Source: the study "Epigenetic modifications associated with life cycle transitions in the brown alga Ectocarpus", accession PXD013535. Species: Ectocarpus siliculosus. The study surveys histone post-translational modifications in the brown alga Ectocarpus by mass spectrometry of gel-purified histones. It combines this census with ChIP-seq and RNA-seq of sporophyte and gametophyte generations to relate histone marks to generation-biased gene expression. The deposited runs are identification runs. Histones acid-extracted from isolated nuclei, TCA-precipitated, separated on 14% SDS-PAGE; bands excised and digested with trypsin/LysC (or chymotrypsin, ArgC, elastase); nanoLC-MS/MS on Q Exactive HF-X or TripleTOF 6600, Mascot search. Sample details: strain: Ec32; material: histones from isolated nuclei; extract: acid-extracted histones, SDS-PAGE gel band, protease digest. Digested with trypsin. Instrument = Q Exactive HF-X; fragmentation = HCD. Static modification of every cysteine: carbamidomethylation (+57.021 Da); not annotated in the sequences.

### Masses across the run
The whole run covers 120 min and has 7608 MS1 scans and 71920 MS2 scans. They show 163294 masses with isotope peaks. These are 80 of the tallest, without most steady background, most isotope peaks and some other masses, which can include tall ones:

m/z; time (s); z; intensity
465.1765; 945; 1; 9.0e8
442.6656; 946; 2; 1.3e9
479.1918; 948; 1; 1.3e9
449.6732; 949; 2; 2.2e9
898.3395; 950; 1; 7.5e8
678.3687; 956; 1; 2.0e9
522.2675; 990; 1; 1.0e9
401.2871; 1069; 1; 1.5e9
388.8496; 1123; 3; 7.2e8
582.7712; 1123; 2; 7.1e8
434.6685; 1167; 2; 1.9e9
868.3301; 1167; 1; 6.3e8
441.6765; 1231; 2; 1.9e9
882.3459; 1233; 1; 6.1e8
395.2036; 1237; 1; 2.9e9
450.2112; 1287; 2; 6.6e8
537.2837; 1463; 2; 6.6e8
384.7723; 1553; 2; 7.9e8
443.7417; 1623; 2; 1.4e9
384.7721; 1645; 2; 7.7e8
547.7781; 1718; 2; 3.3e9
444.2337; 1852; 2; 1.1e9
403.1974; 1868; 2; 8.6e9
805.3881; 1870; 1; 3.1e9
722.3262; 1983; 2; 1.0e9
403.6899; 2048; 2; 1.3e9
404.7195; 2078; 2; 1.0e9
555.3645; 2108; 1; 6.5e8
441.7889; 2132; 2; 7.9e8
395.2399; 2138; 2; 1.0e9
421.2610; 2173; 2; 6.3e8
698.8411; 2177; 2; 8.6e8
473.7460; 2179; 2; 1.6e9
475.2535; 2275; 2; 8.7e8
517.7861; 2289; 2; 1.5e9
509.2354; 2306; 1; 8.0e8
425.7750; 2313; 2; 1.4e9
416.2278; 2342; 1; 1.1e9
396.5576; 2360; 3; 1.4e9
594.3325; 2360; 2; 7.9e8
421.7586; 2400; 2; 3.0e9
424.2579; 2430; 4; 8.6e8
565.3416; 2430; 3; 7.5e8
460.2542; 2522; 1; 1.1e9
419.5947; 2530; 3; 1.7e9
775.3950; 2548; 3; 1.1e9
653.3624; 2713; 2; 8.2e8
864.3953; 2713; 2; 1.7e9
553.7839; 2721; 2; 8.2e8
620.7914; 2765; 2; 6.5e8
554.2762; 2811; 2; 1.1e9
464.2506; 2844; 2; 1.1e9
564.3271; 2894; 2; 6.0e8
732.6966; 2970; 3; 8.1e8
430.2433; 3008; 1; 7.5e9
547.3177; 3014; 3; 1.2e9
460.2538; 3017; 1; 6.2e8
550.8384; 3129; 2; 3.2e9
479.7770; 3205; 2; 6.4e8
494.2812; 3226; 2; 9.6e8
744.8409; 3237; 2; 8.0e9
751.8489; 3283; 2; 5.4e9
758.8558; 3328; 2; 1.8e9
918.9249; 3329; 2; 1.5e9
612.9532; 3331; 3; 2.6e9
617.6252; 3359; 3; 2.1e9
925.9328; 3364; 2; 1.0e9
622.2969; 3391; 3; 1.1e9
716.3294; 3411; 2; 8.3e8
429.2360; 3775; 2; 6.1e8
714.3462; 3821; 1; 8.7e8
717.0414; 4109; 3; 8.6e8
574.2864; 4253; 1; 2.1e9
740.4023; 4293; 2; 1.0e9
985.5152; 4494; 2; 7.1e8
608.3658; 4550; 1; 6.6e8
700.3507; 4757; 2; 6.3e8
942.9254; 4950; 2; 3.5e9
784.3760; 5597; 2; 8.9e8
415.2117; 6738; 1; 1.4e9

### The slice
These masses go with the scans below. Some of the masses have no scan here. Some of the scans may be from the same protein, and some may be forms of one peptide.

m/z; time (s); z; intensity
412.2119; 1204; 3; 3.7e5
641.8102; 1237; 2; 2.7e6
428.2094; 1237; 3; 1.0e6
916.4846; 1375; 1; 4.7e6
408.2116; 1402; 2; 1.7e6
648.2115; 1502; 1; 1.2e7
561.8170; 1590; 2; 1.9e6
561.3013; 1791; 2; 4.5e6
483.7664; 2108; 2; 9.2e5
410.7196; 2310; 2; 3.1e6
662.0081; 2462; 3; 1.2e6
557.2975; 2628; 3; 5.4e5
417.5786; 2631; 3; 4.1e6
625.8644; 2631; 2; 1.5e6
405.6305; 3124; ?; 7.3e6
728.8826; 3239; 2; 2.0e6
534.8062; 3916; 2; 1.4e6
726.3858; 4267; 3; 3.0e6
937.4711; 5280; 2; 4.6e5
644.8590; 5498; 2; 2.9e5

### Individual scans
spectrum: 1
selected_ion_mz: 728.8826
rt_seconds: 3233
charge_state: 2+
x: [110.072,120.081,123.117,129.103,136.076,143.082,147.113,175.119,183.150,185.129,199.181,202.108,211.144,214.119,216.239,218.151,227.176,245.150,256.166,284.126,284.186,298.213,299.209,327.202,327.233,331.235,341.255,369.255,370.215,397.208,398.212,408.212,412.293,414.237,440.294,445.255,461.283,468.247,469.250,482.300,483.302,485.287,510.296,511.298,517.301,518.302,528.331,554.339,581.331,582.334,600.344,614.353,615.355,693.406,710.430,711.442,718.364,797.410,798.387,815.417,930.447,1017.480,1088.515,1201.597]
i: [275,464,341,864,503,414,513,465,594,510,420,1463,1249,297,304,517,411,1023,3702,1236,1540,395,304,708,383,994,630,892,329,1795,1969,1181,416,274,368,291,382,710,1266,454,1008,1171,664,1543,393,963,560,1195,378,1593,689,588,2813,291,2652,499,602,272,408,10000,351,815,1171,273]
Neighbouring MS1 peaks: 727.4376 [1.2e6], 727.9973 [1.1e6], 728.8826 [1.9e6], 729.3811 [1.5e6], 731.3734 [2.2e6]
Assignment: AALLASDPPAGGGGFR, 99%
Annotation: 175.12 is y1, 718.36 is y8, 815.42 is y9, 408.21 is y9^2, 930.45 is y10, 1017.48 is y11, 1088.52 is y12, 1201.60 is y13, 143.08 is b2, 256.17 is b3, 798.39 is y9-NH3, 298.21 is ALL internal, 120.08 is F immonium

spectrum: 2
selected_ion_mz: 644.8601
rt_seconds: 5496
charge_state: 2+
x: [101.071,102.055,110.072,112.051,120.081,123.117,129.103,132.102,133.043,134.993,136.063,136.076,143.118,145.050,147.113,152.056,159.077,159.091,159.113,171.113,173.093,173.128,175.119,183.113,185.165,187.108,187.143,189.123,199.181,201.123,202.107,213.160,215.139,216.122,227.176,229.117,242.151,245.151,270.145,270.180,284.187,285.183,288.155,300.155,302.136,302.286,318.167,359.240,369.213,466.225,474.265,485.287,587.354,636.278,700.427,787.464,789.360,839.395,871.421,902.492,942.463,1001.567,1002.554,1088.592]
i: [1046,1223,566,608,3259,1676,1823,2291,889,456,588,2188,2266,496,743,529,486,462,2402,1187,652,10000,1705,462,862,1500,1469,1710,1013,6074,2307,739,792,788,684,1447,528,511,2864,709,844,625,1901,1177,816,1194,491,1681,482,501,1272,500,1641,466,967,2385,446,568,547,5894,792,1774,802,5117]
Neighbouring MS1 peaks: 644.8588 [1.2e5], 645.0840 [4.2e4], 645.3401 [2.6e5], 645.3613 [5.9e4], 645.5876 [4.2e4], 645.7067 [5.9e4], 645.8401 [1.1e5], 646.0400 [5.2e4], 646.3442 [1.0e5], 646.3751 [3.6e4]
Assignment: SLSVDSLLDALR, 99%
Annotation: 175.12 is y1, 359.24 is y3, 474.27 is y4, 587.35 is y5, 700.43 is y6, 787.46 is y7, 902.49 is y8, 1001.57 is y9, 1088.59 is y10, 201.12 is b2, 288.16 is b3, 183.11 is b2-H2O, 270.15 is b3-H2O, 369.21 is b4-H2O, 173.13 is a2, 159.11 is SV-CO internal, 187.11 is SV internal, 199.18 is LL-CO internal, 227.18 is LL internal, 229.12 is LD internal, 300.16 is LDA internal, 302.14 is SVD internal

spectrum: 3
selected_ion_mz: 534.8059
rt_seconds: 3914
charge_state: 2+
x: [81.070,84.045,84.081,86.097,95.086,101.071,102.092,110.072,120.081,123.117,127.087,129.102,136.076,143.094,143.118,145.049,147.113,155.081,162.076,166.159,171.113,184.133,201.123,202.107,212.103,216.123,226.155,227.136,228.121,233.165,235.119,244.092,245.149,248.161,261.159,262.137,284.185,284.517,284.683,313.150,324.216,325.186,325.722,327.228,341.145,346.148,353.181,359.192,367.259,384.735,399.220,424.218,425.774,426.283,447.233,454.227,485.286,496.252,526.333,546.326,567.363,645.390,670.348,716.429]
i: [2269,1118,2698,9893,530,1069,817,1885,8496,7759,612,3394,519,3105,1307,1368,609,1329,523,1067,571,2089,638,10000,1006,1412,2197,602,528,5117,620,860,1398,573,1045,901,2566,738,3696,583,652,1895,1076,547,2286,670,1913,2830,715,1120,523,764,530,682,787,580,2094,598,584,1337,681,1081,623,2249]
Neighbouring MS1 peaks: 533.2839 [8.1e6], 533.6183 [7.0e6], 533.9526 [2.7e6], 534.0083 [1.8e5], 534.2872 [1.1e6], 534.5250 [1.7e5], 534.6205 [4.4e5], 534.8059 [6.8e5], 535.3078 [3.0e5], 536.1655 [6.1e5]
Assignment: (-17.03)-QAAVAVANLTK, 99%
Annotation: 147.11 is y1, 248.16 is y2, 546.33 is y5, 645.39 is y6, 716.43 is y7, 353.18 is b4, 424.22 is b5, 129.10 is y1-H2O, 84.05 is a1, 155.08 is a2, 325.19 is a4, 84.08 is K-NH3 immonium, 86.10 is L/I immonium, 101.07 is Q immonium

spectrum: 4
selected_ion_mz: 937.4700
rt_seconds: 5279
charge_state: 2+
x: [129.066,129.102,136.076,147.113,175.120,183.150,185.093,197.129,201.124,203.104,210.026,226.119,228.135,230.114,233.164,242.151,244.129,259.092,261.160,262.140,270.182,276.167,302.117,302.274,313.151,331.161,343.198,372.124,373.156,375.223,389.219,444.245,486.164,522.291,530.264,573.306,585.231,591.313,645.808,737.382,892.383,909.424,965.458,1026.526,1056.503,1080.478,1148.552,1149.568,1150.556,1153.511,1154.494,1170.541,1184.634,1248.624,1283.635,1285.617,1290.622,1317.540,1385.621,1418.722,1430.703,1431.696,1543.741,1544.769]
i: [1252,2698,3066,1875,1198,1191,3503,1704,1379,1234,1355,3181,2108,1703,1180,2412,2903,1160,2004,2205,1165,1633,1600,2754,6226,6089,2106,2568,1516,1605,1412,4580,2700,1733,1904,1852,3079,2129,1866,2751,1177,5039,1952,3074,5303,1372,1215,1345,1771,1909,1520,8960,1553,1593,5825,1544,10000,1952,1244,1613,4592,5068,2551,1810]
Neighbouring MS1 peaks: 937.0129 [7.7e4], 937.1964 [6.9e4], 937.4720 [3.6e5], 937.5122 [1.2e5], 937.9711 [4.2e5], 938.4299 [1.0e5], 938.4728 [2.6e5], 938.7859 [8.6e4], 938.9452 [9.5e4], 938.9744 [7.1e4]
Assignment: TTQLFINFGDNTFLDK, 99%
Annotation: 147.11 is y1, 262.14 is y2, 375.22 is y3, 522.29 is y4, 737.38 is y6, 909.42 is y8, 1056.50 is y9, 1170.54 is y10, 1283.64 is y11, 1430.70 is y12, 203.10 is b2, 331.16 is b3, 444.25 is b4, 591.31 is b5, 129.10 is y1-H2O, 244.13 is y2-H2O, 1153.51 is y10-NH3, 185.09 is b2-H2O, 313.15 is b3-H2O, 573.31 is b5-H2O, 228.14 is IN internal, 230.11 is TQ internal, 233.16 is LF-CO internal, 242.15 is QL internal, 261.16 is LF internal, 343.20 is TQL internal, 389.22 is QLF internal, 1431.70 is y12 13C

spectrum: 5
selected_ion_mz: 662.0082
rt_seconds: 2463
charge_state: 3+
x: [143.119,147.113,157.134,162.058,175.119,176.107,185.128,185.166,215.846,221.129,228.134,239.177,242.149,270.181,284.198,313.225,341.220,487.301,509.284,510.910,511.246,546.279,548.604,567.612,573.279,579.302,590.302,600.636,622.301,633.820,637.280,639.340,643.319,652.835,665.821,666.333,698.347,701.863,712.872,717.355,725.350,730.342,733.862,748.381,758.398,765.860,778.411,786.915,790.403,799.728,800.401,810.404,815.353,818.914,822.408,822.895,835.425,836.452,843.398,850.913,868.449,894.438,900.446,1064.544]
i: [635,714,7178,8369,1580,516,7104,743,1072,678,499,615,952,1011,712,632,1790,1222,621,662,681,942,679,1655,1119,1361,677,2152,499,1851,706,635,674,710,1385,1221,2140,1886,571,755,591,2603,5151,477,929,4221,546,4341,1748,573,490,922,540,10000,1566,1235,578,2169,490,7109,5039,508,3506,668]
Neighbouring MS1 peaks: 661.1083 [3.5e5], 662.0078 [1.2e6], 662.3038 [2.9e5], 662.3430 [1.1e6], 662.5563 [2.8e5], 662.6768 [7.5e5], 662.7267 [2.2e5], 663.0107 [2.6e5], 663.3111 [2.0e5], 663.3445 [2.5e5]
Assignment: ALVGLAESHVVRDM(+15.99)PAM(+15.99)R, 99%
Annotation: 175.12 is y1, 637.28 is y5, 622.30 is y10^2, 665.82 is y11^2, 730.34 is y12^2, 765.86 is y13^2, 822.41 is y14^2, 850.91 is y15^2, 567.61 is y15^3, 900.45 is y16^2, 600.64 is y16^3, 185.13 is b2, 284.20 is b3, 341.22 is b4, 573.28 is y5-CH4SO, 590.30 is y10-CH4SO^2, 633.82 is y11-CH4SO^2, 698.35 is y12-CH4SO^2, 733.86 is y13-CH4SO^2, 790.40 is y14-CH4SO^2, 818.91 is y15-CH4SO^2, 868.45 is y16-CH4SO^2, 157.13 is a2, 313.23 is a4, 242.15 is GLA internal, 270.18 is LVG internal

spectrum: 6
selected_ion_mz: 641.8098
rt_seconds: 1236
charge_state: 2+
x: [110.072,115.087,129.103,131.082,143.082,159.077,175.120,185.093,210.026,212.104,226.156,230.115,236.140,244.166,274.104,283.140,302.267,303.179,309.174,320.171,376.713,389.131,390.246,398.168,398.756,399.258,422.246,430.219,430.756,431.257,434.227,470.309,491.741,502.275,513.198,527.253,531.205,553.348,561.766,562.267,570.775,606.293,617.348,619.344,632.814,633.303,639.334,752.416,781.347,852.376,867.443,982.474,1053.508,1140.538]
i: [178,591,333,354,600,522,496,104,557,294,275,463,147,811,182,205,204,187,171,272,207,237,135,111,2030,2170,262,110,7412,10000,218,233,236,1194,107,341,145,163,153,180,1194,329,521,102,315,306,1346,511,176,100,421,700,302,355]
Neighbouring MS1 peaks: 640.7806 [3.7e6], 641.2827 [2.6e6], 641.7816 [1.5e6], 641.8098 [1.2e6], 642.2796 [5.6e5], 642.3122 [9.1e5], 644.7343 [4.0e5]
Assignment: AASADDLHAQQR, 99%
Annotation: 175.12 is y1, 303.18 is y2, 502.28 is y4, 639.33 is y5, 752.42 is y6, 376.71 is y6^2, 867.44 is y7, 434.23 is y7^2, 982.47 is y8, 491.74 is y8^2, 1053.51 is y9, 527.25 is y9^2, 1140.54 is y10, 570.78 is y10^2, 606.29 is y11^2, 143.08 is b2, 230.12 is b3, 531.21 is b6, 781.35 is b8, 561.77 is y10-H2O^2, 562.27 is y10-NH3^2, 212.10 is b3-H2O, 283.14 is b4-H2O, 398.17 is b5-H2O, 513.20 is b6-H2O, 115.09 is a2, 632.81 is parent-H2O^2, 633.30 is parent-NH3^2, 274.10 is SAD internal, 389.13 is SADD internal, 110.07 is H immonium

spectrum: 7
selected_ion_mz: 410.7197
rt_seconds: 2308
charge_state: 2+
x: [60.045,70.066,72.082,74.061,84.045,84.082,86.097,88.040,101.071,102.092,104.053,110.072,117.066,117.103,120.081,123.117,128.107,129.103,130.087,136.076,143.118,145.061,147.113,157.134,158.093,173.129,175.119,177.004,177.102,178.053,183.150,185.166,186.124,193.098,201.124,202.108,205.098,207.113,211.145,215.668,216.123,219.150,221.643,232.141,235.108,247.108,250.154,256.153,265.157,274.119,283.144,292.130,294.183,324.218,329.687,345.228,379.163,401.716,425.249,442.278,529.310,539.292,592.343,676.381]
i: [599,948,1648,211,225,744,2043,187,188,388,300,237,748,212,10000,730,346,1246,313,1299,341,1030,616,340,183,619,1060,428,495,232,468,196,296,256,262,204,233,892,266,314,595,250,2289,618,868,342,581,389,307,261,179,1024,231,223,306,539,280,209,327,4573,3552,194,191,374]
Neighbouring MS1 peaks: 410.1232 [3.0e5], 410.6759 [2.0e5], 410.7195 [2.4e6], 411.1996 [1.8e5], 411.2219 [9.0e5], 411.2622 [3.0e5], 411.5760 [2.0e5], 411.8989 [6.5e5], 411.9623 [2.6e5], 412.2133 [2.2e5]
Assignment: SGFSPIGR, 99%
Annotation: 175.12 is y1, 232.14 is y2, 345.23 is y3, 442.28 is y4, 221.64 is y4^2, 529.31 is y5, 265.16 is y5^2, 676.38 is y6, 145.06 is b2, 292.13 is b3, 379.16 is b4, 158.09 is y1-NH3, 425.25 is y4-NH3, 256.15 is y5-H2O^2, 329.69 is y6-H2O^2, 274.12 is b3-H2O, 60.05 is a1, 117.07 is a2, 401.72 is parent-H2O^2, 177.10 is GF-CO internal, 183.15 is PI-CO internal, 205.10 is GF internal, 207.11 is FS-CO internal, 211.15 is PI internal, 235.11 is FS internal, 70.07 is P immonium, 86.10 is L/I immonium, 120.08 is F immonium

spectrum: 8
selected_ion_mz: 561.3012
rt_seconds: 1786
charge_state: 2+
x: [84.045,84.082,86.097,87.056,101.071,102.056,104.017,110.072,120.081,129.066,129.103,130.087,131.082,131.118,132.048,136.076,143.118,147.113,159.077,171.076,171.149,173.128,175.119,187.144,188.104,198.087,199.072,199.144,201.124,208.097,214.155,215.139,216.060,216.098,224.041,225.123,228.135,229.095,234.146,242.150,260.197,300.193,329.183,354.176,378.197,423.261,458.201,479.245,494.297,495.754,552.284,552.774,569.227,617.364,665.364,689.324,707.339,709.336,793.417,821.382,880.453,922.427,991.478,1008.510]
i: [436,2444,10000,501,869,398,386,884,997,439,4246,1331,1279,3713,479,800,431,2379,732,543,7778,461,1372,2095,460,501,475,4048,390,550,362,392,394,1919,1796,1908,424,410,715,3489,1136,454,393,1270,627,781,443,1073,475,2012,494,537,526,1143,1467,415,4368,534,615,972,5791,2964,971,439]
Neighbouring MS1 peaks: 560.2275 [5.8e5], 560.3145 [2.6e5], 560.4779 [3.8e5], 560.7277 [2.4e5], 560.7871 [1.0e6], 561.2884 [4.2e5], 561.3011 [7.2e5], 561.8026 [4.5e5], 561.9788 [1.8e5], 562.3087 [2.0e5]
Assignment: IQSQGNAYLK, 99%
Annotation: 147.11 is y1, 260.20 is y2, 423.26 is y3, 494.30 is y4, 665.36 is y6, 793.42 is y7, 880.45 is y8, 1008.51 is y9, 242.15 is b2, 329.18 is b3, 129.10 is y1-H2O, 130.09 is y1-NH3, 991.48 is y9-NH3, 495.75 is y9-H2O^2, 225.12 is b2-NH3, 214.16 is a2, 84.05 is Q-NH3 immonium, 84.08 is K-NH3 immonium, 86.10 is L/I immonium, 87.06 is N immonium, 101.07 is Q immonium, 136.08 is Y immonium
Probably mixed in: VVTNPMTGSSK/2 at m/z 560.79, with 199.14 is b2, 234.15 is y2, 300.19 is b3, 378.20 is y4, 479.25 is y5, 707.34 is y7, 821.38 is y8, 922.43 is y9

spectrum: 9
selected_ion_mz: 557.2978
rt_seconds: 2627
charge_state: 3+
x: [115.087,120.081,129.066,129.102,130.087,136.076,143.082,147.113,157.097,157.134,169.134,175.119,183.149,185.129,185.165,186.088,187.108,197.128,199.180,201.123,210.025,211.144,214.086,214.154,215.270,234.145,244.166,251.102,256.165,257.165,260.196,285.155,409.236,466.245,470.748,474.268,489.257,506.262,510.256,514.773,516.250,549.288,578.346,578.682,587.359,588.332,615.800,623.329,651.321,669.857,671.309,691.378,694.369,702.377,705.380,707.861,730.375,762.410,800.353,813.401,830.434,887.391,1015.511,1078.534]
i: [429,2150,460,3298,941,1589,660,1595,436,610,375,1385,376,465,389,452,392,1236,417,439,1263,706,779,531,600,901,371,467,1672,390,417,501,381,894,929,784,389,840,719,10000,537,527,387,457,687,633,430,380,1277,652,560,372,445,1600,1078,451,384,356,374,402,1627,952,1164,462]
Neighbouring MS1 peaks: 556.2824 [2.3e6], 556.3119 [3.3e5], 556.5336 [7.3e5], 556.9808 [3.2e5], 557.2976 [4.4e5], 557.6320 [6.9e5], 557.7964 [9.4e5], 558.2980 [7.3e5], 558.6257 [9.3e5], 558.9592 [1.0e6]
Relative to scan 1, this peptide measures about 213.12 Da heavier. The peaks in common include that scan's b2, b3 and y1. Shifted by that mass, divided by the ion's charge: that scan's y9^2 to 514.77 (y11^2 here).
Assignment: AALLASDPPAGGGGFRGR, 90%
Annotation: 175.12 is y1, 466.25 is y10^2, 514.77 is y11^2, 615.80 is y13^2, 651.32 is y14^2, 707.86 is y15^2, 143.08 is b2, 256.17 is b3, 506.26 is y11-NH3^2, 115.09 is a2, 186.09 is AGG internal, 120.08 is F immonium

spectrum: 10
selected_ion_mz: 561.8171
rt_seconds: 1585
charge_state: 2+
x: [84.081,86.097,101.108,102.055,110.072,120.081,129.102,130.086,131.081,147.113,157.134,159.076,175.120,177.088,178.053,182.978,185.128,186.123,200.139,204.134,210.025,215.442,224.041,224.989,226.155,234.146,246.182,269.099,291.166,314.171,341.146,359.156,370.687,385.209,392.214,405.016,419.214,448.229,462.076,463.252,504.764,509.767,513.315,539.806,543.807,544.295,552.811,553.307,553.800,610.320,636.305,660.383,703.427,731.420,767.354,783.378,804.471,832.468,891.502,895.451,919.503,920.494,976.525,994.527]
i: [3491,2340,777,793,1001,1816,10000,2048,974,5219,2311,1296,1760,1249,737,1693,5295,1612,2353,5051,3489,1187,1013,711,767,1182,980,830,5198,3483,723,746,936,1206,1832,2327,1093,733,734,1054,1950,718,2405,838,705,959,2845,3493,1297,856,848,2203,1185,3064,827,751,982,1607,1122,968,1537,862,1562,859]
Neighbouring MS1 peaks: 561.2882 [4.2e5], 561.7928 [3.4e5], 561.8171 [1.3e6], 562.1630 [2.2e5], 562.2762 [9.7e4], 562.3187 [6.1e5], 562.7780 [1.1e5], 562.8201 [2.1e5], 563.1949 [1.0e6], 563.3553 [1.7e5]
Assignment: RGTVVFATSGK, 99%
Annotation: 147.11 is y1, 204.13 is y2, 291.17 is y3, 392.21 is y4, 463.25 is y5, 610.32 is y6, 513.32 is b5, 660.38 is b6, 731.42 is b7, 832.47 is b8, 919.50 is b9, 976.53 is b10, 129.10 is y1-H2O, 130.09 is y1-NH3, 186.12 is y2-H2O, 891.50 is y9-H2O, 703.43 is a7, 804.47 is a8, 552.81 is parent-H2O^2, 553.31 is parent-NH3^2, 84.08 is K-NH3 immonium, 101.11 is K immonium, 120.08 is F immonium

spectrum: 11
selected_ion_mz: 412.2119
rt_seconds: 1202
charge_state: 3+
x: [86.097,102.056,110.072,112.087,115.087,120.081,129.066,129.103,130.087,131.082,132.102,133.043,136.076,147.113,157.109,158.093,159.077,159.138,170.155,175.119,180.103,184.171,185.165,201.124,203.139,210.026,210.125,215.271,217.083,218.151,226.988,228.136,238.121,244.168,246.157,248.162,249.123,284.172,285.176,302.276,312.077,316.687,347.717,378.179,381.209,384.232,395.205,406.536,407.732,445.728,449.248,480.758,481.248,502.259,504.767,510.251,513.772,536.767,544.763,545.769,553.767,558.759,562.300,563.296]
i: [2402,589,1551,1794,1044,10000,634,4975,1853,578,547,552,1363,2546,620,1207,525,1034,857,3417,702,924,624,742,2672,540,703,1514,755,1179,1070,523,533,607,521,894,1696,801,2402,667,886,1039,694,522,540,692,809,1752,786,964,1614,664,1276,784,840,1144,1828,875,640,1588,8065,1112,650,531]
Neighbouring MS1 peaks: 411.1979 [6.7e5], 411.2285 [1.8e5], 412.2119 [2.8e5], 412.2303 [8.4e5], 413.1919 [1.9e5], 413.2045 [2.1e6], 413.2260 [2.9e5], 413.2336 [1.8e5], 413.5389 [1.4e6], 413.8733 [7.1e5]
Assignment: KSEEEIGMRR, 98%
Annotation: 175.12 is y1, 316.69 is y5^2, 381.21 is y6^2, 445.73 is y7^2, 510.25 is y8^2, 553.77 is y9^2, 157.11 is y1-H2O, 158.09 is y1-NH3, 502.26 is y4-NH3, 544.76 is y9-H2O^2, 378.18 is b7-H2O^2, 406.54 is parent-NH3^3, 86.10 is L/I immonium, 102.06 is E immonium, 112.09 is R-NH3 immonium

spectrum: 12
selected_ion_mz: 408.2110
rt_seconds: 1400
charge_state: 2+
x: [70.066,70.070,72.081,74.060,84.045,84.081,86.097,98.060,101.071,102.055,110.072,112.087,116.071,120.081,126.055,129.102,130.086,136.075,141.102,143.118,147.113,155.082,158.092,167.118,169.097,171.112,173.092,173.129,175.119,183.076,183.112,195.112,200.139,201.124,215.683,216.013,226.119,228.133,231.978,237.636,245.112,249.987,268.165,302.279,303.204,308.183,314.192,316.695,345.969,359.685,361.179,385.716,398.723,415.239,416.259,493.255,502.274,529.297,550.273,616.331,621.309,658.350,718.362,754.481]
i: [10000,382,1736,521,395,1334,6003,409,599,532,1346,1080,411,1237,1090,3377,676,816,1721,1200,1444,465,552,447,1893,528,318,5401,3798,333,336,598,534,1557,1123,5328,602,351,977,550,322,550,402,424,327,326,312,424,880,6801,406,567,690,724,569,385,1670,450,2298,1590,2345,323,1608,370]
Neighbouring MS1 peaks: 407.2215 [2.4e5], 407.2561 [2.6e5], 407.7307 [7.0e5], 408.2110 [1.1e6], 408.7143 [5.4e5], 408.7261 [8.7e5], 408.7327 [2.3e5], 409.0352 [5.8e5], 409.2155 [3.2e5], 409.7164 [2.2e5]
Assignment: PPAGGGGFR, 99%
Annotation: 175.12 is y1, 493.26 is y5, 550.27 is y6, 621.31 is y7, 718.36 is y8, 359.69 is y8^2, 195.11 is b2, 158.09 is y1-NH3, 167.12 is a2, 226.12 is PAG internal, 70.07 is P immonium, 112.09 is R-NH3 immonium, 120.08 is F immonium

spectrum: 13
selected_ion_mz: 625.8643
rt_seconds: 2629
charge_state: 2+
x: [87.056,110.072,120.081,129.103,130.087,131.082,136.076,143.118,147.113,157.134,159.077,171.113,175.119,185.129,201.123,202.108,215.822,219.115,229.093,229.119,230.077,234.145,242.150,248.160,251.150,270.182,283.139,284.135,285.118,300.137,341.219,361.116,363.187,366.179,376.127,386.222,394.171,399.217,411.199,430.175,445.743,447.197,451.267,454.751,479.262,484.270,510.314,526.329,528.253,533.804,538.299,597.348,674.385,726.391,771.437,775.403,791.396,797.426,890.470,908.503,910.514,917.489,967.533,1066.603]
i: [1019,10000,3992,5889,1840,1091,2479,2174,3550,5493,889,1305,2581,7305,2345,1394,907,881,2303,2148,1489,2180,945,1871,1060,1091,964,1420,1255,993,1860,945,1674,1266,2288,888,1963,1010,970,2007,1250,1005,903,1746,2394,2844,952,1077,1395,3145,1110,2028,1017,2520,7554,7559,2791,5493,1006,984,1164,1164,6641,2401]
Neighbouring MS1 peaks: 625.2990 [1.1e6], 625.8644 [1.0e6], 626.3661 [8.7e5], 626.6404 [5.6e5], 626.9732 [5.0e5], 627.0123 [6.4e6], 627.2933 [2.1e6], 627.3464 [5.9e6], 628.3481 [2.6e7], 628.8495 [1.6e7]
Compared with scan 5, this peptide measures about 733.29 Da lighter. Recurring here: scan 5's b2, b4 and y1. Shifted by that mass, divided by the ion's charge: scan 5's y13^2 to 399.22 (y7^2 here), y15^2 to 484.27 (y9^2 here), y16^2 to 533.80 (y10^2 here).
Assignment: ALVGLAESHVVR, 99%
Annotation: 175.12 is y1, 510.31 is y4, 597.35 is y5, 726.39 is y6, 797.43 is y7, 399.22 is y7^2, 910.51 is y8, 967.53 is y9, 484.27 is y9^2, 1066.60 is y10, 533.80 is y10^2, 185.13 is b2, 341.22 is b4, 157.13 is a2, 242.15 is GLA internal, 270.18 is LVG internal, 110.07 is H immonium
Probably mixed in: GGNM(+15.99)VPAMIDTK/2 at m/z 625.30, with 147.11 is y1, 229.09 is b3, 248.16 is y2, 363.19 is y3, 376.13 is b4, 775.40 is y7

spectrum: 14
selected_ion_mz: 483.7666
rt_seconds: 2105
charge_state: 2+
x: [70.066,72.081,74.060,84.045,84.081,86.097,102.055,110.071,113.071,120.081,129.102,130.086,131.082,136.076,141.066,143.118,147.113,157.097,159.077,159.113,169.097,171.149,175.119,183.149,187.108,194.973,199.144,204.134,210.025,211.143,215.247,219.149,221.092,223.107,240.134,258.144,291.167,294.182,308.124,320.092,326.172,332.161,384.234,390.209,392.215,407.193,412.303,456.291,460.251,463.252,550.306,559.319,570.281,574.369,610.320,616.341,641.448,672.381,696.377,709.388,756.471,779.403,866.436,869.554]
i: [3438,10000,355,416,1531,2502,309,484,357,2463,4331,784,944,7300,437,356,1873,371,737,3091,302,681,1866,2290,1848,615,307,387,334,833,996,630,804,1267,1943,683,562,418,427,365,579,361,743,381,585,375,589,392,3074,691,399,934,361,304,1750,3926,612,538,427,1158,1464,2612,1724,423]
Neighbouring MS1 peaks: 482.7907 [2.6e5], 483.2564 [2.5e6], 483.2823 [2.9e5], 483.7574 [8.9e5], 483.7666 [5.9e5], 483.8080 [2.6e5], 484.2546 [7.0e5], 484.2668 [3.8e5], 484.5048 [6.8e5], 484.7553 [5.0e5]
Against scan 10, this peptide measures about 156.10 Da lighter. Recurring here: that scan's y1, y2, y3, y4, y5 and y6.
Assignment: GTVVFATSGK, 99%
Annotation: 147.11 is y1, 204.13 is y2, 291.17 is y3, 392.22 is y4, 463.25 is y5, 610.32 is y6, 709.39 is y7, 159.08 is b2, 258.14 is b3, 129.10 is y1-H2O, 130.09 is y1-NH3, 187.11 is y2-NH3, 141.07 is b2-H2O, 240.13 is b3-H2O, 131.08 is a2, 407.19 is FATS internal, 72.08 is V immonium, 74.06 is T immonium, 84.08 is K-NH3 immonium, 120.08 is F immonium

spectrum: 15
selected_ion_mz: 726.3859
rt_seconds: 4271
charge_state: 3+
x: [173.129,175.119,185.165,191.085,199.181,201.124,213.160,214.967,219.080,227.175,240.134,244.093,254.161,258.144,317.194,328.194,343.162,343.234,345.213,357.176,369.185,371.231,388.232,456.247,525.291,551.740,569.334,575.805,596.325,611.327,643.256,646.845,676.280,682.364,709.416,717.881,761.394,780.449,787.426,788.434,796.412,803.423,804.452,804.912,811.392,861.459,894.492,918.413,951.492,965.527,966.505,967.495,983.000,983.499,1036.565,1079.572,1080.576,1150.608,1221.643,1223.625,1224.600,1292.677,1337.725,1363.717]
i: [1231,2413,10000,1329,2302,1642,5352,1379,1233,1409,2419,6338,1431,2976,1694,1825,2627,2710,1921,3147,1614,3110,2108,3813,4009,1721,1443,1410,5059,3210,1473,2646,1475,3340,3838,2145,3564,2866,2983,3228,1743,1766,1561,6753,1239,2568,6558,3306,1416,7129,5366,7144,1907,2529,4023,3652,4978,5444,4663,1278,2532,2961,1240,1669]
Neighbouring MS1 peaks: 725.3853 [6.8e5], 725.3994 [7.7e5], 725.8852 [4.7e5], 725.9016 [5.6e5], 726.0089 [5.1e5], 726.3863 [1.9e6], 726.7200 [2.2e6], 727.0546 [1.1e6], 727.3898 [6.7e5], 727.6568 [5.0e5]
Assignment: LVDQLSSAAAANAANALAHAAAR, 99%
Annotation: 175.12 is y1, 317.19 is y3, 388.23 is y4, 525.29 is y5, 596.33 is y6, 709.42 is y7, 780.45 is y8, 894.49 is y9, 965.53 is y10, 1036.57 is y11, 1150.61 is y12, 575.81 is y12^2, 1221.64 is y13, 611.33 is y13^2, 1292.68 is y14, 646.85 is y14^2, 1363.72 is y15, 682.36 is y15^2, 717.88 is y16^2, 761.39 is y17^2, 804.91 is y18^2, 861.46 is y19^2, 983.00 is y21^2, 213.16 is b2, 456.25 is b4, 569.33 is b5, 966.51 is b21^2, 796.41 is b8-H2O, 185.17 is a2, 173.13 is LS-CO internal, 201.12 is LS internal, 244.09 is DQ internal, 343.16 is VDQ internal, 357.18 is DQL internal, 983.50 is y21^2 13C

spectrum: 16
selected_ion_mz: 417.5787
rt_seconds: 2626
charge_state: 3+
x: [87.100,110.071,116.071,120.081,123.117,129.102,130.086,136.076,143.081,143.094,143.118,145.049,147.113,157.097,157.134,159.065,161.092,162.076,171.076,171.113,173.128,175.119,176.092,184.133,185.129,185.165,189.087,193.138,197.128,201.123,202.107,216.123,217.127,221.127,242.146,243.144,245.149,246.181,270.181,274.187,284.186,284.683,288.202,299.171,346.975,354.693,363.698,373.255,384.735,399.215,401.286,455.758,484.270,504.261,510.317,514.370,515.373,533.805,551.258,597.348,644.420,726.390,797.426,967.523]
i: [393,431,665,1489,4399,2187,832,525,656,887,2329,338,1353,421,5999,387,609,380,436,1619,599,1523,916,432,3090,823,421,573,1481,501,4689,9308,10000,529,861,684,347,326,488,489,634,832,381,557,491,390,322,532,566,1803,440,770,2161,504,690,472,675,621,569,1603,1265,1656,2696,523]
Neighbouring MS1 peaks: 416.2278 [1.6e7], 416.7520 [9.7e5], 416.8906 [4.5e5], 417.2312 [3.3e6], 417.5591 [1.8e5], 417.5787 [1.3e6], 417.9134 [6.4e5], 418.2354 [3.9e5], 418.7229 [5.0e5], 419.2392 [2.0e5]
Same neutral mass as scan 13, in a different charge state and at about the same time. The peaks in common include that scan's y4, y5, y6, y7, y7^2, y9, y9^2 and y10^2.
Assignment: ALVGLAESHVVR, 99%
Annotation: 175.12 is y1, 274.19 is y2, 373.26 is y3, 510.32 is y4, 597.35 is y5, 726.39 is y6, 363.70 is y6^2, 797.43 is y7, 399.22 is y7^2, 455.76 is y8^2, 967.52 is y9, 484.27 is y9^2, 533.81 is y10^2, 185.13 is b2, 354.69 is y6-H2O^2, 157.13 is a2, 270.18 is LVG internal, 110.07 is H immonium

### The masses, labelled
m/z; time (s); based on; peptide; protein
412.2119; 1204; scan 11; KSEEEIGMRR; Uncharacterized protein (D7FHE0)
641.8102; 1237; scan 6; AASADDLHAQQR; Uncharacterized protein (D7FHE0)
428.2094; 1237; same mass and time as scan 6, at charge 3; AASADDLHAQQR; Uncharacterized protein (D7FHE0)
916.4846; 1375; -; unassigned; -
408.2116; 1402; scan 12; PPAGGGGFR; Uncharacterized protein (D7FHE0)
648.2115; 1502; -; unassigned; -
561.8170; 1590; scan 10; RGTVVFATSGK; peptidylprolyl isomerase (D8LSI0)
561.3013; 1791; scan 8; IQSQGNAYLK; peptidylprolyl isomerase (D8LSI0)
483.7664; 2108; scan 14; GTVVFATSGK; peptidylprolyl isomerase (D8LSI0)
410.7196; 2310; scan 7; SGFSPIGR; peptidylprolyl isomerase (D8LSI0)
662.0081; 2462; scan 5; ALVGLAESHVVRDM(+15.99)PAM(+15.99)R; Uncharacterized protein (D7FHE0)
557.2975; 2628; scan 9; AALLASDPPAGGGGFRGR; Uncharacterized protein (D7FHE0)
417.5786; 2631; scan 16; ALVGLAESHVVR; Uncharacterized protein (D7FHE0)
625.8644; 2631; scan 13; ALVGLAESHVVR; Uncharacterized protein (D7FHE0)
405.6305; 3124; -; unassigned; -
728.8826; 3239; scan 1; AALLASDPPAGGGGFR; Uncharacterized protein (D7FHE0)
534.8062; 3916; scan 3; (-17.03)-QAAVAVANLTK; Uncharacterized protein (D7FHE0)
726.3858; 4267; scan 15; LVDQLSSAAAANAANALAHAAAR; Uncharacterized protein (D7FHE0)
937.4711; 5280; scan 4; TTQLFINFGDNTFLDK; peptidylprolyl isomerase (D8LSI0)
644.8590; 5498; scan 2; SLSVDSLLDALR; Uncharacterized protein (D7FHE0)

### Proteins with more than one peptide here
- Scans 1, 2, 3, 5, 6, 9, 11, 12, 13, 15 and 16: 10 peptides of Uncharacterized protein (Esi_0107_0067, D7FHE0). These scans cover residues 163-174, 381-403, 416-426, 432-461, 482-491 and 496-513 of its 545 residues.
- Scans 4, 7, 8, 10 and 14: 5 peptides of peptidylprolyl isomerase (Esi_0074_0004, D8LSI0). These scans cover residues 183-193, 197-220 and 237-246 of its 269 residues.